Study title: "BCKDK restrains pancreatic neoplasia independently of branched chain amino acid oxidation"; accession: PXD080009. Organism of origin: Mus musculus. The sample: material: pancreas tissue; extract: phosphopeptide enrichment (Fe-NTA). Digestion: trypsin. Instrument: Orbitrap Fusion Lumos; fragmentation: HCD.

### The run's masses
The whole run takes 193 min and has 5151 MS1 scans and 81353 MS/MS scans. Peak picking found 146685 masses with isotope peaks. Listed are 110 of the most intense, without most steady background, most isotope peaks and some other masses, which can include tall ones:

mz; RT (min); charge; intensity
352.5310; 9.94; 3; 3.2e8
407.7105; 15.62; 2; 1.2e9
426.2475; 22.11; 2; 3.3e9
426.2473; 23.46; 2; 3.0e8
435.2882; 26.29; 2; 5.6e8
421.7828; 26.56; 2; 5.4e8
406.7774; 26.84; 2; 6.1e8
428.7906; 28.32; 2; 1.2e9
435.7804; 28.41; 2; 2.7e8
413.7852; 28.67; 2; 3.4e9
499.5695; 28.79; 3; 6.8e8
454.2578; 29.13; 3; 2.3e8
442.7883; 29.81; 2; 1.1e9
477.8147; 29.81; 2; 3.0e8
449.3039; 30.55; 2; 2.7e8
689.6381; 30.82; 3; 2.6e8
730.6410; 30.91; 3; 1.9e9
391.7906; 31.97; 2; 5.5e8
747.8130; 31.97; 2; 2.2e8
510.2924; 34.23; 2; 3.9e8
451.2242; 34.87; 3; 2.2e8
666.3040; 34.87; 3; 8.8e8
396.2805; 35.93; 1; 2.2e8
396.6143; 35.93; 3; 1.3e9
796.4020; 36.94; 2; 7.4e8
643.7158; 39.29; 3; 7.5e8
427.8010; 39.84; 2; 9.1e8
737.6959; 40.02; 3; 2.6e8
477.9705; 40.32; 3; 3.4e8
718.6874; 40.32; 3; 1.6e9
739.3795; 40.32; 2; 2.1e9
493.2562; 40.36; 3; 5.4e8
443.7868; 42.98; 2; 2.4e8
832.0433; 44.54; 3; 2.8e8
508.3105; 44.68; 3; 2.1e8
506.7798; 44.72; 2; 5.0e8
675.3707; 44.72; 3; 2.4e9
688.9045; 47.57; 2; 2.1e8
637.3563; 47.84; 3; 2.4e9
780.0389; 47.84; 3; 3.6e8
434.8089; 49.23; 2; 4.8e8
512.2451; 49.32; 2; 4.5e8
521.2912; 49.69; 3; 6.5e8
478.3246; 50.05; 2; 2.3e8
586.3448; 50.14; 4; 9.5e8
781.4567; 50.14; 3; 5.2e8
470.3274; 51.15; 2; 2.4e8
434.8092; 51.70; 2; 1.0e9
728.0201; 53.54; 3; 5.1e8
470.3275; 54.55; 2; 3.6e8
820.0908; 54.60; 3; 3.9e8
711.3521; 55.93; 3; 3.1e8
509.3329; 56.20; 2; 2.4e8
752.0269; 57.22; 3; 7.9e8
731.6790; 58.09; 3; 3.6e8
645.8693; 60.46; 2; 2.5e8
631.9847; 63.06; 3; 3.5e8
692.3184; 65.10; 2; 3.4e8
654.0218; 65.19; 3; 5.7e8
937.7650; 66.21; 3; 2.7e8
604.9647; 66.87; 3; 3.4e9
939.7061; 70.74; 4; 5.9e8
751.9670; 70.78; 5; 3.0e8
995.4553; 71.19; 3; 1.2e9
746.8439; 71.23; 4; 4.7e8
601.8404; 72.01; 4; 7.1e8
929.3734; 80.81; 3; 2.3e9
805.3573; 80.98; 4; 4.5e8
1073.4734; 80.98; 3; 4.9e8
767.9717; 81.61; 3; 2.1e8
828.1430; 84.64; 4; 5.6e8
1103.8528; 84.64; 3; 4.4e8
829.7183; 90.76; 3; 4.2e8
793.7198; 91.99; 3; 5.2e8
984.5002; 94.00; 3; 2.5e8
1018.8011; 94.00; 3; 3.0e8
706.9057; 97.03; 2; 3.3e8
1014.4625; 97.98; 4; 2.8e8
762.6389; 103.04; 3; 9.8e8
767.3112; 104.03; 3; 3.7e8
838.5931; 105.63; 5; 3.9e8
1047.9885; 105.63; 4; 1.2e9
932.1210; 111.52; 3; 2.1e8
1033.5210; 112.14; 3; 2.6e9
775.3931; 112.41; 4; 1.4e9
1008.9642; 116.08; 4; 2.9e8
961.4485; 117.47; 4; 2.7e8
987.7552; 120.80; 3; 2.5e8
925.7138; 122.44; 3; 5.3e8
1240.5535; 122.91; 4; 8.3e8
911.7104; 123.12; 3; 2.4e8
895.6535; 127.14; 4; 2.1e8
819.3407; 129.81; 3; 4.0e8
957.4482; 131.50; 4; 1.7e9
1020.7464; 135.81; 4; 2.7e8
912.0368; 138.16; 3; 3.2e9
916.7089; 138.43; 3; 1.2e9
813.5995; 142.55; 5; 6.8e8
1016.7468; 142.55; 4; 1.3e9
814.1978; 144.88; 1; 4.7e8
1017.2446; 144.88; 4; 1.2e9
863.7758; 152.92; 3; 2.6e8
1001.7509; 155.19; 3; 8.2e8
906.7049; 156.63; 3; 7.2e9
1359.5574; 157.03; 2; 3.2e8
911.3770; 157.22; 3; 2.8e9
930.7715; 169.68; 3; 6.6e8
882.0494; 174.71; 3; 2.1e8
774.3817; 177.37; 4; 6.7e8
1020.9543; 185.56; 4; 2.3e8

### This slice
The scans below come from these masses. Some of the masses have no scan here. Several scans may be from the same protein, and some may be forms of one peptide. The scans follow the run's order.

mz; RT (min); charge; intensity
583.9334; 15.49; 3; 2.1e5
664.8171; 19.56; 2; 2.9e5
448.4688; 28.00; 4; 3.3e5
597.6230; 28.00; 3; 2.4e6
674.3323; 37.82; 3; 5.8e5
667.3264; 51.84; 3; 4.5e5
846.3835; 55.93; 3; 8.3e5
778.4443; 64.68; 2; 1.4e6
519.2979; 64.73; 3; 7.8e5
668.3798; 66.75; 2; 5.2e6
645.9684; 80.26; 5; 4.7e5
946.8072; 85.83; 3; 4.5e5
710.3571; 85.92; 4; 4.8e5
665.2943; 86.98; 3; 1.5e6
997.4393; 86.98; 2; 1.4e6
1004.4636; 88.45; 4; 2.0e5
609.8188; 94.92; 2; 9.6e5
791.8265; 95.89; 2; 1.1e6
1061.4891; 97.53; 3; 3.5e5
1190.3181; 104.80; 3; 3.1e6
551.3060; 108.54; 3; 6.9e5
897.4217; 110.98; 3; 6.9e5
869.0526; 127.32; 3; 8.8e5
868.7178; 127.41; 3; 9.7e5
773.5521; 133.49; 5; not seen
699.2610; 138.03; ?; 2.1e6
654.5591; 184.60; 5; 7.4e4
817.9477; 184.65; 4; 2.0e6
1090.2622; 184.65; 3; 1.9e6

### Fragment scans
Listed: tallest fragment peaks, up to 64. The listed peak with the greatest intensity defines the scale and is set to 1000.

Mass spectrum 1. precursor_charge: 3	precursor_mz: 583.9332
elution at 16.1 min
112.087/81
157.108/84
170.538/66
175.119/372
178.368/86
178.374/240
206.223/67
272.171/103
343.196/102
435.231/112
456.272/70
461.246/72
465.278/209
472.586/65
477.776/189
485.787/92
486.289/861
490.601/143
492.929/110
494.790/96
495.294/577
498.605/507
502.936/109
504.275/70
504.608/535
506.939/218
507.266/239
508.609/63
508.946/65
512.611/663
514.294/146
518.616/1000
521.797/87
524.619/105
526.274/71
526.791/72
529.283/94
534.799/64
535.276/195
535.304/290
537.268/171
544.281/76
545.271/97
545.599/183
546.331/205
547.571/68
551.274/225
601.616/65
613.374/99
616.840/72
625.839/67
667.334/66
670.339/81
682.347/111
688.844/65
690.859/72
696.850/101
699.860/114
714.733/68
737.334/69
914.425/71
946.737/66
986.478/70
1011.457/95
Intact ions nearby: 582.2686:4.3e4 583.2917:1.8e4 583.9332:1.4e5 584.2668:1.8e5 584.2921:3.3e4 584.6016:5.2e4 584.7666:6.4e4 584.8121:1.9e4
Match: unassigned

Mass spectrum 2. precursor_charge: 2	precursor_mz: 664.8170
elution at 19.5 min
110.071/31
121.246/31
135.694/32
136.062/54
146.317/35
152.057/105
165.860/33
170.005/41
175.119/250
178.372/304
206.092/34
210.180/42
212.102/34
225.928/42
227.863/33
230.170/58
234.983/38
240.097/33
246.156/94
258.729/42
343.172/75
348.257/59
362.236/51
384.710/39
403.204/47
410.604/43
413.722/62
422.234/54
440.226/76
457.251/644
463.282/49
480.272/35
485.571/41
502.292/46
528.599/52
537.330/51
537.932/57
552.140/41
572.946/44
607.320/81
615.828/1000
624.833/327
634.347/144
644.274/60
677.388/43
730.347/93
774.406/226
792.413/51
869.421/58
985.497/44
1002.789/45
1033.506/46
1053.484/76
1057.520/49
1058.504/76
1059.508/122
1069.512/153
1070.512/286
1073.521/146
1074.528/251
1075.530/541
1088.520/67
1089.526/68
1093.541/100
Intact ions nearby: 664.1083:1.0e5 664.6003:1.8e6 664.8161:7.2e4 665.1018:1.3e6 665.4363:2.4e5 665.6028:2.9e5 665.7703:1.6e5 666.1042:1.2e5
Match: [TMTpro]-GTGNAS[Phospho]PNAR
Assignment confidence: 99%
Protein: Protein unc-13 homolog B (Unc13b, Q9Z1N9)
Interpreted peaks: 175.119 y1, 246.156 y2, 457.251 y4, 362.236 b1, 463.282 b2, 634.347 b4, 343.172 y3-NH3, 440.226 y4-NH3, 869.421 y9-H3PO4, 502.292 b3-H2O, 774.406 b6-H3PO4, 985.497 b8-H3PO4, 615.828 p-H3PO4++

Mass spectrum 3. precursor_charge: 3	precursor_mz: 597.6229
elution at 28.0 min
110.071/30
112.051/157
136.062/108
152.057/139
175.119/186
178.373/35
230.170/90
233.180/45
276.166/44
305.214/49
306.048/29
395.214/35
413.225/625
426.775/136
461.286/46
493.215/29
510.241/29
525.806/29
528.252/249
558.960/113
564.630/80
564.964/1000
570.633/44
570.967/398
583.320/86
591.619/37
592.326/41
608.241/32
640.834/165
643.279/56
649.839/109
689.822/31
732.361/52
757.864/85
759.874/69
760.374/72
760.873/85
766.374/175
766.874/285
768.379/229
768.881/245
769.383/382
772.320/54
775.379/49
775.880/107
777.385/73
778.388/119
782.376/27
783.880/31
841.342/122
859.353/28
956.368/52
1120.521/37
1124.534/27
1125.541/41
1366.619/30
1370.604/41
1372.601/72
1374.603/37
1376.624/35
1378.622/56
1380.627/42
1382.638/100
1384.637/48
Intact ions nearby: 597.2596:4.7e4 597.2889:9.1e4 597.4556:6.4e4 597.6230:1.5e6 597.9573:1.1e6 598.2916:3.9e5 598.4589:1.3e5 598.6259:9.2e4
Match: [TMTpro]-K[TMTpro]DS[Phospho]EDDHTR
Assignment confidence: 99%
Protein: NHS-like protein 1 (Nhsl1, Q8CAF4)
Interpreted peaks: 175.119 y1, 276.166 y2, 413.225 y3, 528.252 y4, 643.279 y5, 772.320 y6, 426.775 b2++, 689.822 b6++, 395.214 y3-H2O, 510.241 y4-H2O, 841.342 y7-H3PO4, 956.368 y8-H3PO4, 461.286 b3-H3PO4++, 525.806 b4-H3PO4++, 583.320 b5-H3PO4++, 640.834 b6-H3PO4++, 564.964 p-H3PO4+++, 591.619 p-H2O+++, 110.071 imm. H, 305.214 tag ion

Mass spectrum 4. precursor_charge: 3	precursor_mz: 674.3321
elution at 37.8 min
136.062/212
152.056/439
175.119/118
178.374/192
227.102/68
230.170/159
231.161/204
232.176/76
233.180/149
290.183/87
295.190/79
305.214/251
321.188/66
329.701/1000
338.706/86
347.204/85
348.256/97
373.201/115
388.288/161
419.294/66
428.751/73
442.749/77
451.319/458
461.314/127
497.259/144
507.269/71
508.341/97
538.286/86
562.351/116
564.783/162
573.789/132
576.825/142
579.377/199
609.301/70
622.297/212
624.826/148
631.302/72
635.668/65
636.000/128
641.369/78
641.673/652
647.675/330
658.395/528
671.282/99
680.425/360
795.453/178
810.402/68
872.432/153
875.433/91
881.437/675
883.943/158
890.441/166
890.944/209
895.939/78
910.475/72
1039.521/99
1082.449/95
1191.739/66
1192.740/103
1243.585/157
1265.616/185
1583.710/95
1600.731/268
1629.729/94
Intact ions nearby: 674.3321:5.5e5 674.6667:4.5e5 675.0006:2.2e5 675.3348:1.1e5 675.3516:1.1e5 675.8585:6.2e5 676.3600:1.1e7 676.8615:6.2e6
Match: [TMTpro]-RQS[Phospho]PEEDDTQK[TMTpro]
Assignment confidence: 99%
Protein: Erythrocyte membrane protein band 4.1 like 3 (Epb41l3, A0A5F8MPE1)
Interpreted peaks: 451.319 y1, 579.377 y2, 680.425 y3, 795.453 y4, 910.475 y5, 1039.521 y6, 1265.616 y8, 461.314 b1, 231.161 b1++, 295.190 b2++, 671.282 b8++, 562.351 y2-NH3, 658.395 b3-H3PO4, 329.701 b3-H3PO4++, 442.749 b5-H3PO4++, 507.269 b6-H3PO4++, 564.783 b7-H3PO4++, 1243.585 b8-H3PO4, 622.297 b8-H3PO4++, 641.673 p-H3PO4+++, 227.102 int PE, 305.214 tag ion

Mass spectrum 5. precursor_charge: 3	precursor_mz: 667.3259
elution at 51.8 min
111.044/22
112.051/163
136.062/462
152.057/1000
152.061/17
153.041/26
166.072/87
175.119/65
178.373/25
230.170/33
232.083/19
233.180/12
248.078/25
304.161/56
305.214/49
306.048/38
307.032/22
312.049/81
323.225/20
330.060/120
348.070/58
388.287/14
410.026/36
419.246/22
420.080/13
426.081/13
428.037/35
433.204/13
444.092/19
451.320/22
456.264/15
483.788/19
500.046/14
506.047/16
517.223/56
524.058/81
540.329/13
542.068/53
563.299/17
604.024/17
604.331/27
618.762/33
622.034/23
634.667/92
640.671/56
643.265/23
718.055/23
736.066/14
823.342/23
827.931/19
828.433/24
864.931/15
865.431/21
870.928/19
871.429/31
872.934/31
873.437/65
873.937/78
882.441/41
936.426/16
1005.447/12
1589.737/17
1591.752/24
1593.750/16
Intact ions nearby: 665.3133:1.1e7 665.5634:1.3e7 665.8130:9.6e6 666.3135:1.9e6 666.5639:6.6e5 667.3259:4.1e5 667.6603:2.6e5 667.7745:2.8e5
Match: [TMTpro]-K[TMTpro]C[Carbamidomethyl]S[Phospho]LSSSEEER
Assignment confidence: 90%
Protein: NHS-like protein 1 (Nhsl1, Q8CAF4)
Interpreted peaks: 175.119 y1, 304.161 y2, 433.204 y3, 823.342 y7, 936.426 y8, 1005.447 y9-H3PO4, 483.788 b3-H3PO4++, 540.329 b4-H3PO4++, 634.667 p-H3PO4+++, 305.214 tag ion

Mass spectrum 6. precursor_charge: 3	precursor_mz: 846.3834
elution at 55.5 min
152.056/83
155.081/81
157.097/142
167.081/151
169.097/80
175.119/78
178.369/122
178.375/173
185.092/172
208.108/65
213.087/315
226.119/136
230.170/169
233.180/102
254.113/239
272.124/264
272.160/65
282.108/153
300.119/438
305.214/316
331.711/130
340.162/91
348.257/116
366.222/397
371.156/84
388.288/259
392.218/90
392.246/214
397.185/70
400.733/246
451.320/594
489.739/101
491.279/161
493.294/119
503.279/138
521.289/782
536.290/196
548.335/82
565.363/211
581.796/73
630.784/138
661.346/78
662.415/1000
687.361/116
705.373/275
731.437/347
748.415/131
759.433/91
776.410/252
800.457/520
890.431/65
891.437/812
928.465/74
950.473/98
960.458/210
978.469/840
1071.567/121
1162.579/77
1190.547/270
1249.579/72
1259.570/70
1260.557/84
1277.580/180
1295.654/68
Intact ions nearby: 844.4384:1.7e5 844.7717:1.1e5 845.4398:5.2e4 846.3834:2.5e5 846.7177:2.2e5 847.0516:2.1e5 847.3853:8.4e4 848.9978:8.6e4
Match: [TMTpro]-SEPSADSPDSPSSC[Carbamidomethyl]S[Phospho]PNK[TMTpro]
Assignment confidence: 95%
Protein: NHS-like protein 1 (Nhsl1, Q8CAF4)
Interpreted peaks: 451.320 y1, 565.363 y2, 662.415 y3, 331.711 y3++, 1260.557 y8, 630.784 y8++, 392.246 b1, 521.289 b2, 705.373 b4, 776.410 b5, 891.437 b6, 978.469 b7, 1190.547 b9, 1277.580 b10, 548.335 y2-NH3, 731.437 y4-H3PO4, 366.222 y4-H3PO4++, 1162.579 y8-H3PO4, 581.796 y8-H3PO4++, 503.279 b2-H2O, 687.361 b4-H2O, 960.458 b7-H2O, 1259.570 b10-H2O, 493.294 a2, 748.415 a5, 950.473 a7, 1249.579 a10, 157.097 int PS-CO, 167.081 int PS-H2O, 185.092 int PS, 213.087 int PD, 254.113 int SPS-H2O, 272.124 int SPS, 282.108 int DSP-H2O, 300.119 int DSP, 371.156 int PSAD, 305.214 tag ion

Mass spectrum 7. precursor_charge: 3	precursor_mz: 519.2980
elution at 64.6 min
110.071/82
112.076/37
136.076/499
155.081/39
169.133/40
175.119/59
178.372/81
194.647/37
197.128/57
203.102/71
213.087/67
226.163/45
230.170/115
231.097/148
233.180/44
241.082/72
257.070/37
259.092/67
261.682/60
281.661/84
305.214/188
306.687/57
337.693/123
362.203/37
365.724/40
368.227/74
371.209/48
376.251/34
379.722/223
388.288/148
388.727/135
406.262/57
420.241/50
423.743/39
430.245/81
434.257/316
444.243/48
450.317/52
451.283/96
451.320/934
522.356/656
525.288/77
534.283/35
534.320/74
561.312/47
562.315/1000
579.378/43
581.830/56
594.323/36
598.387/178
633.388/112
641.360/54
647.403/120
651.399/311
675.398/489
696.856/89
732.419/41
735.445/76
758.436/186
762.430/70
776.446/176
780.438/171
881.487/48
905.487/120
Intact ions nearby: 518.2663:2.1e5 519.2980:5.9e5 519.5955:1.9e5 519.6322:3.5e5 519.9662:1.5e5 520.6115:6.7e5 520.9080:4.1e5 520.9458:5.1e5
Match: [TMTpro]-EQLTEEAK[TMTpro]
Assignment confidence: 99%
Protein: DnaJ homolog subfamily B member 11 (Dnajb11, Q99KV1)
Interpreted peaks: 451.320 y1, 226.163 y1++, 522.356 y2, 261.682 y2++, 651.399 y3, 780.438 y4, 881.487 y5, 434.257 b1, 562.315 b2, 675.398 b3, 776.446 b4, 905.487 b5, 633.388 y3-H2O, 762.430 y4-H2O, 758.436 b4-H2O, 406.262 a1, 534.320 a2, 647.403 a3, 203.102 int TE-CO, 213.087 int TE-H2O, 231.097 int TE, 241.082 int EE-H2O, 259.092 int EE, 305.214 tag ion

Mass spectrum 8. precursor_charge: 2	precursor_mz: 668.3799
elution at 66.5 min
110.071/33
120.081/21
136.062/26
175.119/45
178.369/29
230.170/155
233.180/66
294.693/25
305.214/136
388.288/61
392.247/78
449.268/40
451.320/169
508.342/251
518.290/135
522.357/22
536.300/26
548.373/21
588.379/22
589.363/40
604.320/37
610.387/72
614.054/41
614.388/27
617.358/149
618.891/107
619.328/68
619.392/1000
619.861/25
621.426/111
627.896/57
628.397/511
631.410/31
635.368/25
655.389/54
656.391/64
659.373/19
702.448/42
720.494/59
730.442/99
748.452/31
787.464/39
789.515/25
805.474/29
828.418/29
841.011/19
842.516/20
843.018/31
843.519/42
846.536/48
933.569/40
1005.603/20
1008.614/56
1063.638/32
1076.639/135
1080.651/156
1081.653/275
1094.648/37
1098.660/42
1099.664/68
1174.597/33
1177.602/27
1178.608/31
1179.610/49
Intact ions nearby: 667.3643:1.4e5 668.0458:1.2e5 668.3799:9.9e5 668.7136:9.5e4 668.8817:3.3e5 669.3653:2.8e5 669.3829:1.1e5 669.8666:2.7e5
Match: [TMTpro]-SGS[Phospho]VIGK[TMTpro]
Assignment confidence: 99%
Protein: EF-hand calcium-binding domain-containing protein 4B (Cracr2a, Q3UP38)
Interpreted peaks: 451.320 y1, 508.342 y2, 621.426 y3, 720.494 y4, 392.247 b1, 449.268 b2, 828.418 b5, 789.515 y5-H3PO4, 846.536 y6-H3PO4, 518.290 b3-H3PO4, 617.358 b4-H3PO4, 730.442 b5-H3PO4, 787.464 b6-H3PO4, 619.392 p-H3PO4++, 659.373 p-H2O++, 305.214 tag ion

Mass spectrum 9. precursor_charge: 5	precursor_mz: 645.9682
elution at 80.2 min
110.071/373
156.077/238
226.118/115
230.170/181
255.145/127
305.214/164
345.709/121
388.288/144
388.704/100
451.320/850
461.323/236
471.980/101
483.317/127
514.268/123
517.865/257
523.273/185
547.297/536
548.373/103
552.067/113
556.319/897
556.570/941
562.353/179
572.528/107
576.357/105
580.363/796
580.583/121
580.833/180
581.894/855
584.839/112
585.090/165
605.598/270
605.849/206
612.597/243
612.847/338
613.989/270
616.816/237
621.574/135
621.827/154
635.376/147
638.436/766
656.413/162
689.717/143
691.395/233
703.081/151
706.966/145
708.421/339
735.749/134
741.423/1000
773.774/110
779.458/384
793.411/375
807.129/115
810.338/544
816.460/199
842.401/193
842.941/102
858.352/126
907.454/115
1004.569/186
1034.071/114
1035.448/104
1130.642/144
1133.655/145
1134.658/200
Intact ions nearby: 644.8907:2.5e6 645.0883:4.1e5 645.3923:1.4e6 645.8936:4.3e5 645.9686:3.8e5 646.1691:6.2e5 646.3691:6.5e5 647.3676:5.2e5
Match: [TMTpro]-K[TMTpro]LALQLHPDRNPDDPQAQEK[TMTpro]
Assignment confidence: 99%
Protein: DnaJ homolog subfamily B member 11 (Dnajb11, Q99KV1)
Interpreted peaks: 451.320 y1, 580.363 y2, 708.421 y3, 779.458 y4, 1004.569 y6, 907.454 y13++, 461.323 b3++, 517.865 b4++, 581.894 b5++, 638.436 b6++, 706.966 b7++, 703.081 b13+++, 741.423 b14+++, 773.774 b15+++, 816.460 b16+++, 562.353 y2-H2O, 691.395 y3-NH3, 345.709 y3-H2O++, 226.118 int PQ, 110.071 imm. H, 305.214 tag ion

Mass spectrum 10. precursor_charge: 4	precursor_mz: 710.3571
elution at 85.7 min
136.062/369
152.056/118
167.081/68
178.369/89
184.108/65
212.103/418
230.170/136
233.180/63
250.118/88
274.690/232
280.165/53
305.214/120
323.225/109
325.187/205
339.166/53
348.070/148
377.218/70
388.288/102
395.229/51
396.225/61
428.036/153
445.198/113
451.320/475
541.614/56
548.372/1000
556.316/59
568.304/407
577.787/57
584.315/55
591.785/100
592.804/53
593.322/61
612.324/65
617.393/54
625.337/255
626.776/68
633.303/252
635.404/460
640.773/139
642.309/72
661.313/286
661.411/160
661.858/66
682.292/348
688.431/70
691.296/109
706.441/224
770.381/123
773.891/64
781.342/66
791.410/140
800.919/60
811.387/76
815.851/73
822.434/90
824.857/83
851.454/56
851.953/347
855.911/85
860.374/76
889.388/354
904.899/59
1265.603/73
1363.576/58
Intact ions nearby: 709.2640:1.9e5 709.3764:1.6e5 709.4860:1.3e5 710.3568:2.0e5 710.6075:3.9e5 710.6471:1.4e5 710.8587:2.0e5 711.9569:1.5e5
Match: [TMTpro]-NHS[Phospho]PS[Phospho]PPVTPTSAAPNLASPK[TMTpro]
Assignment confidence: 99%
Protein: NHS-like protein 1 (Nhsl1, Q8CAF4)
Interpreted peaks: 451.320 y1, 548.372 y2, 274.690 y2++, 635.404 y3, 706.441 y4, 556.316 b2, 640.773 b8++, 691.296 b9++, 904.899 b14++, 617.393 y3-H2O, 688.431 y4-H2O, 625.337 b3-H3PO4, 889.388 b5-H3PO4, 445.198 b5-H3PO4++, 591.785 b8-H3PO4++, 1363.576 b9-H2O, 642.309 b9-H3PO4++, 682.292 b9-H2O++, 781.342 b11-H2O++, 824.857 b12-H2O++, 860.374 b13-H2O++, 855.911 b14-H3PO4++, 184.108 int PN-CO, 212.103 int PN, 325.187 int PNL, 395.229 int PPVT, 396.225 int APNL, 305.214 tag ion

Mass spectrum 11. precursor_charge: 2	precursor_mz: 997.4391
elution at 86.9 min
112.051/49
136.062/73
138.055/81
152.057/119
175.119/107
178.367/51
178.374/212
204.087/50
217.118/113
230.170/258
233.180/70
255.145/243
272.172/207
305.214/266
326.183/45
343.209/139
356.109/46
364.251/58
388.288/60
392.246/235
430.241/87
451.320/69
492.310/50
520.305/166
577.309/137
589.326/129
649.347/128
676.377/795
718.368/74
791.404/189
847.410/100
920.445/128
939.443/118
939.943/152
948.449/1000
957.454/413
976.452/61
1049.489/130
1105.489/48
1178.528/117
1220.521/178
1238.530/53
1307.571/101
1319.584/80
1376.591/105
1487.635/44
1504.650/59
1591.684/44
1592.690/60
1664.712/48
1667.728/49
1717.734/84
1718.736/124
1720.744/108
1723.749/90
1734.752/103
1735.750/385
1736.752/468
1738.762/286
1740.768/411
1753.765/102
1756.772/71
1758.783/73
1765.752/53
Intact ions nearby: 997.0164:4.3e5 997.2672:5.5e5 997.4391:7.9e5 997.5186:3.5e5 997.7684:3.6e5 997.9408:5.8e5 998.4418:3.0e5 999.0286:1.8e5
Match: [TMTpro]-SQS[Phospho]EEEEDVFSAPR
Assignment confidence: 99%
Protein: EF-hand calcium-binding domain-containing protein 4B (Cracr2a, Q3UP38)
Interpreted peaks: 175.119 y1, 272.172 y2, 343.209 y3, 430.241 y4, 577.309 y5, 676.377 y6, 791.404 y7, 920.445 y8, 1049.489 y9, 1178.528 y10, 1307.571 y11, 392.246 b1, 520.305 b2, 255.145 y2-NH3, 326.183 y3-NH3, 1376.591 y12-H3PO4, 1504.650 y13-H3PO4, 589.326 b3-H3PO4, 718.368 b4-H3PO4, 847.410 b5-H3PO4, 976.452 b6-H3PO4, 1105.489 b7-H3PO4, 1220.521 b8-H3PO4, 1319.584 b9-H3PO4, 364.251 a1, 492.310 a2, 948.449 p-H3PO4++, 305.214 tag ion

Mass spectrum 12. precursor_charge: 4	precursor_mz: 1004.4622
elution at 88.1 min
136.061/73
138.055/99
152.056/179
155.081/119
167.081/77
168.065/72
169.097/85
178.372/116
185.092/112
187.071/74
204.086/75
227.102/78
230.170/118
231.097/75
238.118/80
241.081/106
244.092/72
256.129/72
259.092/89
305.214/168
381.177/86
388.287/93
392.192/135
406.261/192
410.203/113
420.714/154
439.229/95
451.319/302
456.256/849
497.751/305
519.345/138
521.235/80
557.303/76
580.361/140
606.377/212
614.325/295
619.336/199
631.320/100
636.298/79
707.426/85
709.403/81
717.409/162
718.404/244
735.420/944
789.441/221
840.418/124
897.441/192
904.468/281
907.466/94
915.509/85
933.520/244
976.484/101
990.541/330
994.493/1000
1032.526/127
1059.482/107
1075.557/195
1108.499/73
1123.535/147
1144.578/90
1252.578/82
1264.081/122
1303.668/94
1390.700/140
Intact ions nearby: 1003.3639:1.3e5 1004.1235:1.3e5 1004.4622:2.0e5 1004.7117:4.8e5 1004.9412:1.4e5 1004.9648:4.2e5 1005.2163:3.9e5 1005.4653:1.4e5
Match: [TMTpro]-TLSEPTGPSESPGPSAPTGPVS[Phospho]DTEEEPGPEGTPPSR
Assignment confidence: 40%
Alternatives: [TMTpro]-TLSEPTGPSESPGPSAPT[Phospho]GPVSDTEEEPGPEGTPPSR (20%); [TMTpro]-TLSEPTGPSESPGPSAPTGPVSDT[Phospho]EEEPGPEGTPPSR (15%); [TMTpro]-TLSEPTGPSESPGPS[Phospho]APTGPVSDTEEEPGPEGTPPSR (10%)
Protein: Caskin-2 (Caskin2, Q8VHK1)
Interpreted peaks, assuming the first: 456.256 y4, 557.303 y5, 614.325 y6, 840.418 y8, 420.714 y8++, 897.441 y9, 994.493 y10, 497.751 y10++, 1123.535 y11, 1252.578 y12, 406.261 b1, 519.345 b2, 606.377 b3, 735.420 b4, 933.520 b6, 990.541 b7, 1303.668 b10, 1390.700 b11, 439.229 y4-NH3, 976.484 y10-H2O, 1059.482 y21-H3PO4++, 1264.081 y26-H3PO4++, 717.409 b4-H2O, 915.509 b6-H2O, 707.426 a4, 155.081 int GP, 167.081 int PS-H2O, 169.097 int AP, 185.092 int PS, 187.071 int EG, 227.102 int EP, 231.097 int TE, 238.118 int PTG-H2O, 241.081 int EE-H2O, 256.129 int PTG, 259.092 int EE, 381.177 int EPGP, 410.203 int PGPSA, 305.214 tag ion

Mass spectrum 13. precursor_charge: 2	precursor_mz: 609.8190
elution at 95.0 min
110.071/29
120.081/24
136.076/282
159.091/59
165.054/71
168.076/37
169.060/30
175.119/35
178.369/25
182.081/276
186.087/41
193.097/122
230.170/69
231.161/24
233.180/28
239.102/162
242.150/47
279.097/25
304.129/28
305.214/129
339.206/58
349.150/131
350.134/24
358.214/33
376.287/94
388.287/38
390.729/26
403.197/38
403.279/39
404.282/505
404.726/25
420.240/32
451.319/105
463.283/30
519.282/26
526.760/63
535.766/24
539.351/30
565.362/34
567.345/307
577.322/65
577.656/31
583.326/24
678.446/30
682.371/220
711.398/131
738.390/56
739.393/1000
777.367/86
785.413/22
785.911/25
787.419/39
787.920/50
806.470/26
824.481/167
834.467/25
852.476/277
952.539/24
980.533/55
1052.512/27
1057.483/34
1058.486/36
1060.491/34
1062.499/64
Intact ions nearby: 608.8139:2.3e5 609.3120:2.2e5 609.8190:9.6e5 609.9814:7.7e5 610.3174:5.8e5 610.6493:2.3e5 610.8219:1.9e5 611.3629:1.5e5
Match: [TMTpro]-VYN[Deamidated]GLQGY
Assignment confidence: 99%
Protein: DnaJ homolog subfamily B member 11 (Dnajb11, Q99KV1)
Interpreted peaks: 182.081 y1, 239.102 y2, 404.282 b1, 567.345 b2, 682.371 b3, 739.393 b4, 852.476 b5, 980.533 b6, 349.150 y3-H2O, 350.134 y3-NH3, 834.467 b5-H2O, 376.287 a1, 539.351 a2, 711.398 a4, 824.481 a5, 952.539 a6, 186.087 int QG, 242.150 int LQ, 279.097 int YN[Deamidated], 136.076 imm. Y, 305.214 tag ion

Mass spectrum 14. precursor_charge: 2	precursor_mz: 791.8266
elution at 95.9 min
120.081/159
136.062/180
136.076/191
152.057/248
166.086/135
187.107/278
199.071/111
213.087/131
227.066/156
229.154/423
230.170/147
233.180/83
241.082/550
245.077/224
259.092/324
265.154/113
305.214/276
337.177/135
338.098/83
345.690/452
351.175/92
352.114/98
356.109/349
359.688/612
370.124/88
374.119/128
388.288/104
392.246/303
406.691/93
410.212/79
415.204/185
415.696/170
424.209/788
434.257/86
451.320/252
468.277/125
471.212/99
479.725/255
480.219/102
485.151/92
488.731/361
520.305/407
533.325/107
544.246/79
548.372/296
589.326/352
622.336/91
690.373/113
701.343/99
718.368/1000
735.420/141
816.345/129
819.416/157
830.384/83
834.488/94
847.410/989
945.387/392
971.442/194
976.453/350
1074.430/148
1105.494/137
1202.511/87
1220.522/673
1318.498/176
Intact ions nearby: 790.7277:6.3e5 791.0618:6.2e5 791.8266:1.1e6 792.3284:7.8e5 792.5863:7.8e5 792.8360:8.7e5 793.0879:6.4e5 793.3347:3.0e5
Relative to scan 11, this peptide measures about 411.23 Da lighter. The peaks in common include scan 11's b1 and b2. Moved by the same mass: scan 11's y5 to 166.086 (y1 here), y6 to 265.154 (y2 here).
Match: [TMTpro]-SQS[Phospho]EEEEDVF
Assignment confidence: 99%
Protein: EF-hand calcium-binding domain-containing protein 4B (Cracr2a, Q3UP38)
Interpreted peaks: 166.086 y1, 265.154 y2, 392.246 b1, 520.305 b2, 816.345 b4, 945.387 b5, 1074.430 b6, 1318.498 b8, 589.326 b3-H3PO4, 718.368 b4-H3PO4, 847.410 b5-H3PO4, 976.453 b6-H3PO4, 1105.494 b7-H3PO4, 1220.522 b8-H3PO4, 356.109 int EED-H2O, 374.119 int EED, 120.081 imm. F, 305.214 tag ion

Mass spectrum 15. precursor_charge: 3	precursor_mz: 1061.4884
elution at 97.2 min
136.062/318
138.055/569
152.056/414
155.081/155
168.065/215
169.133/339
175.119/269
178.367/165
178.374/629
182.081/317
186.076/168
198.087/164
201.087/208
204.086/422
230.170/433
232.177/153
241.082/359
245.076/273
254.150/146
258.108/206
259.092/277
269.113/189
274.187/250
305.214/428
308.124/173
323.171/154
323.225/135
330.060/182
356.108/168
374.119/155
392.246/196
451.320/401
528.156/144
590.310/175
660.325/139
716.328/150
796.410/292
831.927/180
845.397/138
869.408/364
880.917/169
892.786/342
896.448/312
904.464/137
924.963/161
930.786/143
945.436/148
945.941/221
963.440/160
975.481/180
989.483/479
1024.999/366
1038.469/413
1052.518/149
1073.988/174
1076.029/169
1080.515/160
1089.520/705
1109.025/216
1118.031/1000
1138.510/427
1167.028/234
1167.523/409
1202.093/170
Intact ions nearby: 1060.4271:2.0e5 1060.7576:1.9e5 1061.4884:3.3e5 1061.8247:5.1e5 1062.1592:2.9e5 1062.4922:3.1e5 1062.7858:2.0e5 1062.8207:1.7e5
Match: [TMTpro]-SHS[Phospho]LSRPGPAEGEAEGEAEGPVGSALGSY
Assignment confidence: 60%
Alternatives: [TMTpro]-SHSLS[Phospho]RPGPAEGEAEGEAEGPVGSALGSY (30%)
Protein: Caskin-2 (Caskin2, Q8VHK1)
Interpreted peaks, assuming the first: 182.081 y1, 269.113 y2, 392.246 b1, 1052.518 b6, 845.397 b13++, 880.917 b14++, 945.436 b15++, 1038.469 b17++, 1073.988 b18++, 1138.510 b19++, 1167.028 b20++, 308.124 y3-H2O, 1089.520 y12-H2O, 796.410 b13-H3PO4++, 831.927 b14-H3PO4++, 896.448 b15-H3PO4++, 924.963 b16-H3PO4++, 989.483 b17-H3PO4++, 1024.999 b18-H3PO4++, 1118.031 b20-H3PO4++, 254.150 int GPV, 258.108 int AEG, 323.171 int PGPA, 305.214 tag ion, 945.941 b15++ isotope, 1167.523 b20++ isotope

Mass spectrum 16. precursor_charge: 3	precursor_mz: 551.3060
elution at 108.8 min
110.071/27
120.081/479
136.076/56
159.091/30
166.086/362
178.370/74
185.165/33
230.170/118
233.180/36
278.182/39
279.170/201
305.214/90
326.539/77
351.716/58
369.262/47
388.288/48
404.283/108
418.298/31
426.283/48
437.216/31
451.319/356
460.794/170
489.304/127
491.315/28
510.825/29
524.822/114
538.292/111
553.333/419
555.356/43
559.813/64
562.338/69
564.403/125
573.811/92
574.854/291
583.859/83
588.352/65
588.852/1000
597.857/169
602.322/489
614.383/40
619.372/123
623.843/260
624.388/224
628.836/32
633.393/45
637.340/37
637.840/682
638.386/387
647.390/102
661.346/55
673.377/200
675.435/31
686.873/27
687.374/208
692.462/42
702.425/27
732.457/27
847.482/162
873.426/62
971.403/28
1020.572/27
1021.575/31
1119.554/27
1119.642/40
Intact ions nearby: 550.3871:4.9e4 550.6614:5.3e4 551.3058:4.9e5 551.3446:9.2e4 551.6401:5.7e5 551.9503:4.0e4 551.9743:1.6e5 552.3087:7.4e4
Match: [TMTpro]-K[TMTpro]NS[Phospho]GAGAVLF
Assignment confidence: 99%
Protein: NHS-like protein 1 (Nhsl1, Q8CAF4)
Interpreted peaks: 166.086 y1, 279.170 y2, 369.262 b1++, 426.283 b2++, 538.292 b4++, 573.811 b5++, 602.322 b6++, 637.840 b7++, 687.374 b8++, 460.794 b3-H3PO4++, 489.304 b4-H3PO4++, 524.822 b5-H3PO4++, 553.333 b6-H3PO4++, 588.852 b7-H3PO4++, 628.836 b7-H2O++, 638.386 b8-H3PO4++, 120.081 imm. F, 305.214 tag ion

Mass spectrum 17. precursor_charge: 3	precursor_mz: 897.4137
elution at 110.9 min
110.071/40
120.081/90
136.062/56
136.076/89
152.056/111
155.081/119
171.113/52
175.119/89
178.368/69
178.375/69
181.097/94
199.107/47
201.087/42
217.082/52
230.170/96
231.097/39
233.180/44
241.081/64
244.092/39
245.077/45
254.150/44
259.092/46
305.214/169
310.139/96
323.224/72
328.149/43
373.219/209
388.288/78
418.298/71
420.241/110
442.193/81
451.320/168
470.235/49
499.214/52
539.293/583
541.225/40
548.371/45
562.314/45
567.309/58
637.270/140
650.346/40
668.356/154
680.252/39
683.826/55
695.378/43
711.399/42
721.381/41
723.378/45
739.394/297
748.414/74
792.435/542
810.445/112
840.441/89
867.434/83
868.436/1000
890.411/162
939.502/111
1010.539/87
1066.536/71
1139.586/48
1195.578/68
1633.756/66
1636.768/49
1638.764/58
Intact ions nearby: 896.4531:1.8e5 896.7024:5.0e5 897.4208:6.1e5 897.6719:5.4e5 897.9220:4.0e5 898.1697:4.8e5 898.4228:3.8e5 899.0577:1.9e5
Match: [TMTpro]-DFTAEPTENGSEAFPGVPS[Phospho]PTR
Assignment confidence: 99%
Protein: NHS-like protein 1 (Nhsl1, Q8CAF4)
Interpreted peaks: 175.119 y1, 373.219 y3, 637.270 y5, 890.411 y8, 420.241 b1, 567.309 b2, 668.356 b3, 739.394 b4, 868.436 b5, 1066.536 b7, 1195.578 b8, 539.293 y5-H3PO4, 695.378 y7-H3PO4, 792.435 y8-H3PO4, 939.502 y9-H3PO4, 1010.539 y10-H3PO4, 1139.586 y11-H3PO4, 650.346 b3-H2O, 721.381 b4-H2O, 711.399 a4, 840.441 a5, 155.081 int PG, 171.113 int PT-CO, 181.097 int PT-H2O, 199.107 int PT, 201.087 int AE, 217.082 int SE, 231.097 int TE, 244.092 int EN, 254.150 int PGV, 310.139 int EPT-H2O, 328.149 int EPT, 442.193 int PTEN, 499.214 int PTENG, 120.081 imm. F, 305.214 tag ion

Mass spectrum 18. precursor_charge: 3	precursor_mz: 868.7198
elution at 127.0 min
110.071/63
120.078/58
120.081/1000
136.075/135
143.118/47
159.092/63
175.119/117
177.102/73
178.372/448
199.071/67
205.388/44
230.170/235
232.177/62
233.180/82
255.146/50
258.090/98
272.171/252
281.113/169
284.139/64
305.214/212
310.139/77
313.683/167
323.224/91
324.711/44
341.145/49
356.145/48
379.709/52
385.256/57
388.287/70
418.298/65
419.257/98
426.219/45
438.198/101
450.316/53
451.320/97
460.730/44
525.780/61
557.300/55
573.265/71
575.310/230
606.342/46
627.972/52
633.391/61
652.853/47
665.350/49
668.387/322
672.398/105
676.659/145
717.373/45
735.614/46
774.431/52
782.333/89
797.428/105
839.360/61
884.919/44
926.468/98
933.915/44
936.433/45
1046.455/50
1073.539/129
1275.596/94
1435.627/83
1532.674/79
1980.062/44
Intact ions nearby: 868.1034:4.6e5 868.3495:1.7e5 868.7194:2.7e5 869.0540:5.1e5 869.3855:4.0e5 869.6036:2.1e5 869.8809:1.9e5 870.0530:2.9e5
Match: [TMTpro]-GGSS[Phospho]PSQSPC[Carbamidomethyl]SDFEEPWLPR
Assignment confidence: 75%
Alternatives: [TMTpro]-GGS[Phospho]SPSQSPC[Carbamidomethyl]SDFEEPWLPR (15%)
Protein: NHS-like protein 1 (Nhsl1, Q8CAF4)
Interpreted peaks, assuming the first: 175.119 y1, 272.171 y2, 385.256 y3, 668.387 y5, 797.428 y6, 926.468 y7, 1073.539 y8, 1275.596 y10, 1435.627 y11, 1532.674 y12, 419.257 b2, 255.146 y2-NH3, 575.310 b4-H3PO4, 839.360 b6-H2O, 258.090 int PC[Carbamidomethyl], 284.139 int PW, 356.145 int EEP, 120.081 imm. F, 159.092 imm. W, 305.214 tag ion

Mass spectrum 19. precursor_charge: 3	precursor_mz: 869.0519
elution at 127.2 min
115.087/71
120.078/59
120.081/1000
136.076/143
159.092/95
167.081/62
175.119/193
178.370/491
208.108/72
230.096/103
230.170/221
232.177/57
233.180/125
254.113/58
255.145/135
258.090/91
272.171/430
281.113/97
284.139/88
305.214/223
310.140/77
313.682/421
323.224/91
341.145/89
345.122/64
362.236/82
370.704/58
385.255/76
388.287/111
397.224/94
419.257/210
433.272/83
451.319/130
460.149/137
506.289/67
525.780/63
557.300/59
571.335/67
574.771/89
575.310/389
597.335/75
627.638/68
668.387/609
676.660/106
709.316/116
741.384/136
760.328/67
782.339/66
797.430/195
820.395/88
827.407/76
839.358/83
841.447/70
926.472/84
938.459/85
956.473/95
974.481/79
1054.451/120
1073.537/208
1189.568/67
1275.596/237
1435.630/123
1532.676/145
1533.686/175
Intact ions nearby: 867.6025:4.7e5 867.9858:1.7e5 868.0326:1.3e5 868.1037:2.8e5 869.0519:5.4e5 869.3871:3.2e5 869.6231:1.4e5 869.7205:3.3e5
Match: [TMTpro]-GGSS[Phospho]PSQSPC[Carbamidomethyl]SDFEEPWLPR as its M+1 isotope
Assignment confidence: 95%
Protein: NHS-like protein 1 (Nhsl1, Q8CAF4)
Interpreted peaks: 175.119 y1, 272.171 y2, 385.255 y3, 571.335 y4, 668.387 y5, 797.430 y6, 926.472 y7, 1073.537 y8, 1275.596 y10, 1435.630 y11, 1532.676 y12, 362.236 b1, 419.257 b2, 506.289 b3, 255.145 y2-NH3, 709.316 y11-H2O++, 575.310 b4-H3PO4, 839.358 b6-H2O, 974.481 b8-H3PO4, 1054.451 b8-H2O, 230.096 int PC[Carbamidomethyl]-CO, 258.090 int PC[Carbamidomethyl], 284.139 int PW, 345.122 int SPC[Carbamidomethyl], 397.224 int PWL, 460.149 int PC[Carbamidomethyl]SD, 120.081 imm. F, 159.092 imm. W, 305.214 tag ion, 1533.686 y12 isotope

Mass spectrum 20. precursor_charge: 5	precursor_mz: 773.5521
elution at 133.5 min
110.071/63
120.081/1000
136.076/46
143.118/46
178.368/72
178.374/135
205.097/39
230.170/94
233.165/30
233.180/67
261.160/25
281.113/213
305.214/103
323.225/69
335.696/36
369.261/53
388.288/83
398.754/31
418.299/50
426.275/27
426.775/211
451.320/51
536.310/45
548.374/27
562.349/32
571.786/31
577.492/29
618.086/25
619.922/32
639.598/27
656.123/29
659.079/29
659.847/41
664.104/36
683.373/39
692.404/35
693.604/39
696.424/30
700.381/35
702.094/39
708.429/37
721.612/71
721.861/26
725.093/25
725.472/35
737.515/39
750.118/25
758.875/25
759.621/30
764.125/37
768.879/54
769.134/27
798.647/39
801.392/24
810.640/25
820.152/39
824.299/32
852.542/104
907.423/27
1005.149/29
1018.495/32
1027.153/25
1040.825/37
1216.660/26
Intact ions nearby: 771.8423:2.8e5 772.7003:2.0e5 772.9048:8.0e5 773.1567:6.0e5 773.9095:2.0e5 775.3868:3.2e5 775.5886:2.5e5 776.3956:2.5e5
Match: not identified

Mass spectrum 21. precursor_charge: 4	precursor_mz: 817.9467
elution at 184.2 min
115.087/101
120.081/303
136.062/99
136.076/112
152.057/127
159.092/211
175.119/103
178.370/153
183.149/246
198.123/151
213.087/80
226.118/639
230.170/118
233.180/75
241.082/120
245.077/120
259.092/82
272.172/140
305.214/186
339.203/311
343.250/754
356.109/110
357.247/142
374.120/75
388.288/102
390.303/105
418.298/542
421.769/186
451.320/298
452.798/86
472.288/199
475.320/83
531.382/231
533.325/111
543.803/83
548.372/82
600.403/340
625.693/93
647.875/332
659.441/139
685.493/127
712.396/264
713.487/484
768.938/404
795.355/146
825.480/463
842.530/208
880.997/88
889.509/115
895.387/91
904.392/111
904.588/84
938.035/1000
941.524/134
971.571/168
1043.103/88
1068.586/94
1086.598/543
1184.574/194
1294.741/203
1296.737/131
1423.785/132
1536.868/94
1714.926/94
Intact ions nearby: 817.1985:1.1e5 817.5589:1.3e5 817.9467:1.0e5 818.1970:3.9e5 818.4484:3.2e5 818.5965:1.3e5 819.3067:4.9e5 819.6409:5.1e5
Match: [TMTpro]-IIS[Phospho]IEEDPLPQLLEGGFEK[TMTpro]PLSR
Assignment confidence: 99%
Protein: EF-hand calcium-binding domain-containing protein 4B (Cracr2a, Q3UP38)
Interpreted peaks: 175.119 y1, 472.288 y4, 904.588 y5, 452.798 y5++, 1294.741 y9, 647.875 y9++, 1423.785 y10, 712.396 y10++, 1536.868 y11, 768.938 y11++, 825.480 y12++, 889.509 y13++, 938.035 y14++, 625.693 y14+++, 1043.103 y16++, 418.298 b1, 531.382 b2, 1184.574 b7, 880.997 y13-NH3++, 600.403 b3-H3PO4, 713.487 b4-H3PO4, 842.530 b5-H3PO4, 971.571 b6-H3PO4, 1086.598 b7-H3PO4, 1296.737 b9-H3PO4, 390.303 a1, 198.123 int PQ-CO, 213.087 int DP, 226.118 int PQ, 241.082 int EE-H2O, 245.077 int ED, 259.092 int EE, 339.203 int LPQ, 356.109 int EED-H2O, 374.120 int EED, 120.081 imm. F, 305.214 tag ion

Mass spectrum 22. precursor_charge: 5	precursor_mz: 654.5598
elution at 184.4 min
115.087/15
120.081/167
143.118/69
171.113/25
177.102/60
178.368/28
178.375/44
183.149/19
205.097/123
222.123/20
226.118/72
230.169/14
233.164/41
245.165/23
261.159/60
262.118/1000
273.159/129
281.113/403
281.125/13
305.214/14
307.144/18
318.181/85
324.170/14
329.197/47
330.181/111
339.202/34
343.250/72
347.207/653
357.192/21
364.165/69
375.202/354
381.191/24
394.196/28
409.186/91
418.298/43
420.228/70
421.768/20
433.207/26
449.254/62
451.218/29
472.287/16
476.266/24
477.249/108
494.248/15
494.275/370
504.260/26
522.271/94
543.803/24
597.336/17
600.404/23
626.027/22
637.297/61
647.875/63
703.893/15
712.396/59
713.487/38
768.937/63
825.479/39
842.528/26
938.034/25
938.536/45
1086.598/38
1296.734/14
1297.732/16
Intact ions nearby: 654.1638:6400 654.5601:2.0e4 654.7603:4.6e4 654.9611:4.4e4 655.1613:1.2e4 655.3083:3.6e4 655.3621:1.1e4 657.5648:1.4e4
Same neutral mass as scan 21, in a different charge state and at about the same time. Shared peaks include scan 21's b1, y4, y9++, y10++, y11++, y12++ and y14++.
Match: [TMTpro]-IIS[Phospho]IEEDPLPQLLEGGFEK[TMTpro]PLSR
Assignment confidence: 90%
Protein: EF-hand calcium-binding domain-containing protein 4B (Cracr2a, Q3UP38)
Interpreted peaks: 472.287 y4, 647.875 y9++, 712.396 y10++, 768.937 y11++, 825.479 y12++, 938.034 y14++, 418.298 b1, 600.404 b3-H3PO4, 713.487 b4-H3PO4, 842.528 b5-H3PO4, 1086.598 b7-H3PO4, 1296.734 b9-H3PO4, 120.081 imm. F, 305.214 tag ion, 938.536 y14++ isotope, 1297.732 b9-H3PO4 isotope

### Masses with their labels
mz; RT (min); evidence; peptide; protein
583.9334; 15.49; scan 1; no label; -
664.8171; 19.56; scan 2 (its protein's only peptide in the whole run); [TMTpro]-GTGNAS[Phospho]PNAR; Unc13b (rests on one peptide)
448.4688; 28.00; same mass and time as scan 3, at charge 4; [TMTpro]-K[TMTpro]DS[Phospho]EDDHTR; Nhsl1
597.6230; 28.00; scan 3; [TMTpro]-K[TMTpro]DS[Phospho]EDDHTR; Nhsl1
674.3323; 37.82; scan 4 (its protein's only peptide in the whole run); [TMTpro]-RQS[Phospho]PEEDDTQK[TMTpro]; Epb41l3 (rests on one peptide)
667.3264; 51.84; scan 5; [TMTpro]-K[TMTpro]C[Carbamidomethyl]S[Phospho]LSSSEEER; Nhsl1
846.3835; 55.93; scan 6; [TMTpro]-SEPSADSPDSPSSC[Carbamidomethyl]S[Phospho]PNK[TMTpro]; Nhsl1
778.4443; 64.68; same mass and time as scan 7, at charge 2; [TMTpro]-EQLTEEAK[TMTpro]; Dnajb11
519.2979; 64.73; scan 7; [TMTpro]-EQLTEEAK[TMTpro]; Dnajb11
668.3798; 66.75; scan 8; [TMTpro]-SGS[Phospho]VIGK[TMTpro]; Cracr2a
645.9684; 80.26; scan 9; [TMTpro]-K[TMTpro]LALQLHPDRNPDDPQAQEK[TMTpro]; Dnajb11
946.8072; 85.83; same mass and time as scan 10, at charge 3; [TMTpro]-NHS[Phospho]PS[Phospho]PPVTPTSAAPNLASPK[TMTpro]; Nhsl1
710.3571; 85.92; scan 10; [TMTpro]-NHS[Phospho]PS[Phospho]PPVTPTSAAPNLASPK[TMTpro]; Nhsl1
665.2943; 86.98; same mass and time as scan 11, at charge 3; [TMTpro]-SQS[Phospho]EEEEDVFSAPR; Cracr2a
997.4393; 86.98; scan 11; [TMTpro]-SQS[Phospho]EEEEDVFSAPR; Cracr2a
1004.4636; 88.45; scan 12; [TMTpro]-TLSEPTGPSESPGPSAPTGPVS[Phospho]DTEEEPGPEGTPPSR (site uncertain); Caskin2
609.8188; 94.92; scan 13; [TMTpro]-VYN[Deamidated]GLQGY; Dnajb11
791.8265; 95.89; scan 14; [TMTpro]-SQS[Phospho]EEEEDVF; Cracr2a
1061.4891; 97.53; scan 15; [TMTpro]-SHS[Phospho]LSRPGPAEGEAEGEAEGPVGSALGSY (site uncertain); Caskin2
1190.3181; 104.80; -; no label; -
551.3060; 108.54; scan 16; [TMTpro]-K[TMTpro]NS[Phospho]GAGAVLF; Nhsl1
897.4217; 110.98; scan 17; [TMTpro]-DFTAEPTENGSEAFPGVPS[Phospho]PTR; Nhsl1
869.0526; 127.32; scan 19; [TMTpro]-GGSS[Phospho]PSQSPC[Carbamidomethyl]SDFEEPWLPR as its M+1 isotope; Nhsl1
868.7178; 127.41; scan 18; [TMTpro]-GGSS[Phospho]PSQSPC[Carbamidomethyl]SDFEEPWLPR (site uncertain); Nhsl1
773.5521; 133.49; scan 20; no label; -
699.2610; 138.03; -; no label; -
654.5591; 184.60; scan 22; [TMTpro]-IIS[Phospho]IEEDPLPQLLEGGFEK[TMTpro]PLSR; Cracr2a
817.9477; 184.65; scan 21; [TMTpro]-IIS[Phospho]IEEDPLPQLLEGGFEK[TMTpro]PLSR; Cracr2a
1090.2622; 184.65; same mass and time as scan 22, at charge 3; [TMTpro]-IIS[Phospho]IEEDPLPQLLEGGFEK[TMTpro]PLSR; Cracr2a

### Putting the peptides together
- Scans 3, 5, 6, 10, 16, 17, 18 and 19: 7 peptides of NHS-like protein 1 (Nhsl1, Q8CAF4). These scans cover residues 160-170, 710-729, 1077-1086, 1200-1221, 1362-1391 and 1445-1462 of its 1587 residues.
- Scans 7, 9 and 13: 3 peptides of DnaJ homolog subfamily B member 11 (Dnajb11, Q99KV1). These scans cover residues 47-66, 329-336 and 351-358 of its 358 residues.
- Scans 8, 11, 14, 21 and 22: 4 peptides of EF-hand calcium-binding domain-containing protein 4B (Cracr2a, Q3UP38). These scans cover residues 402-408, 418-431 and 466-488 of its 726 residues.
- Scans 12 and 15: 2 peptides of Caskin-2 (Caskin2, Q8VHK1). These scans cover residues 797-825 and 902-938 of its 1201 residues.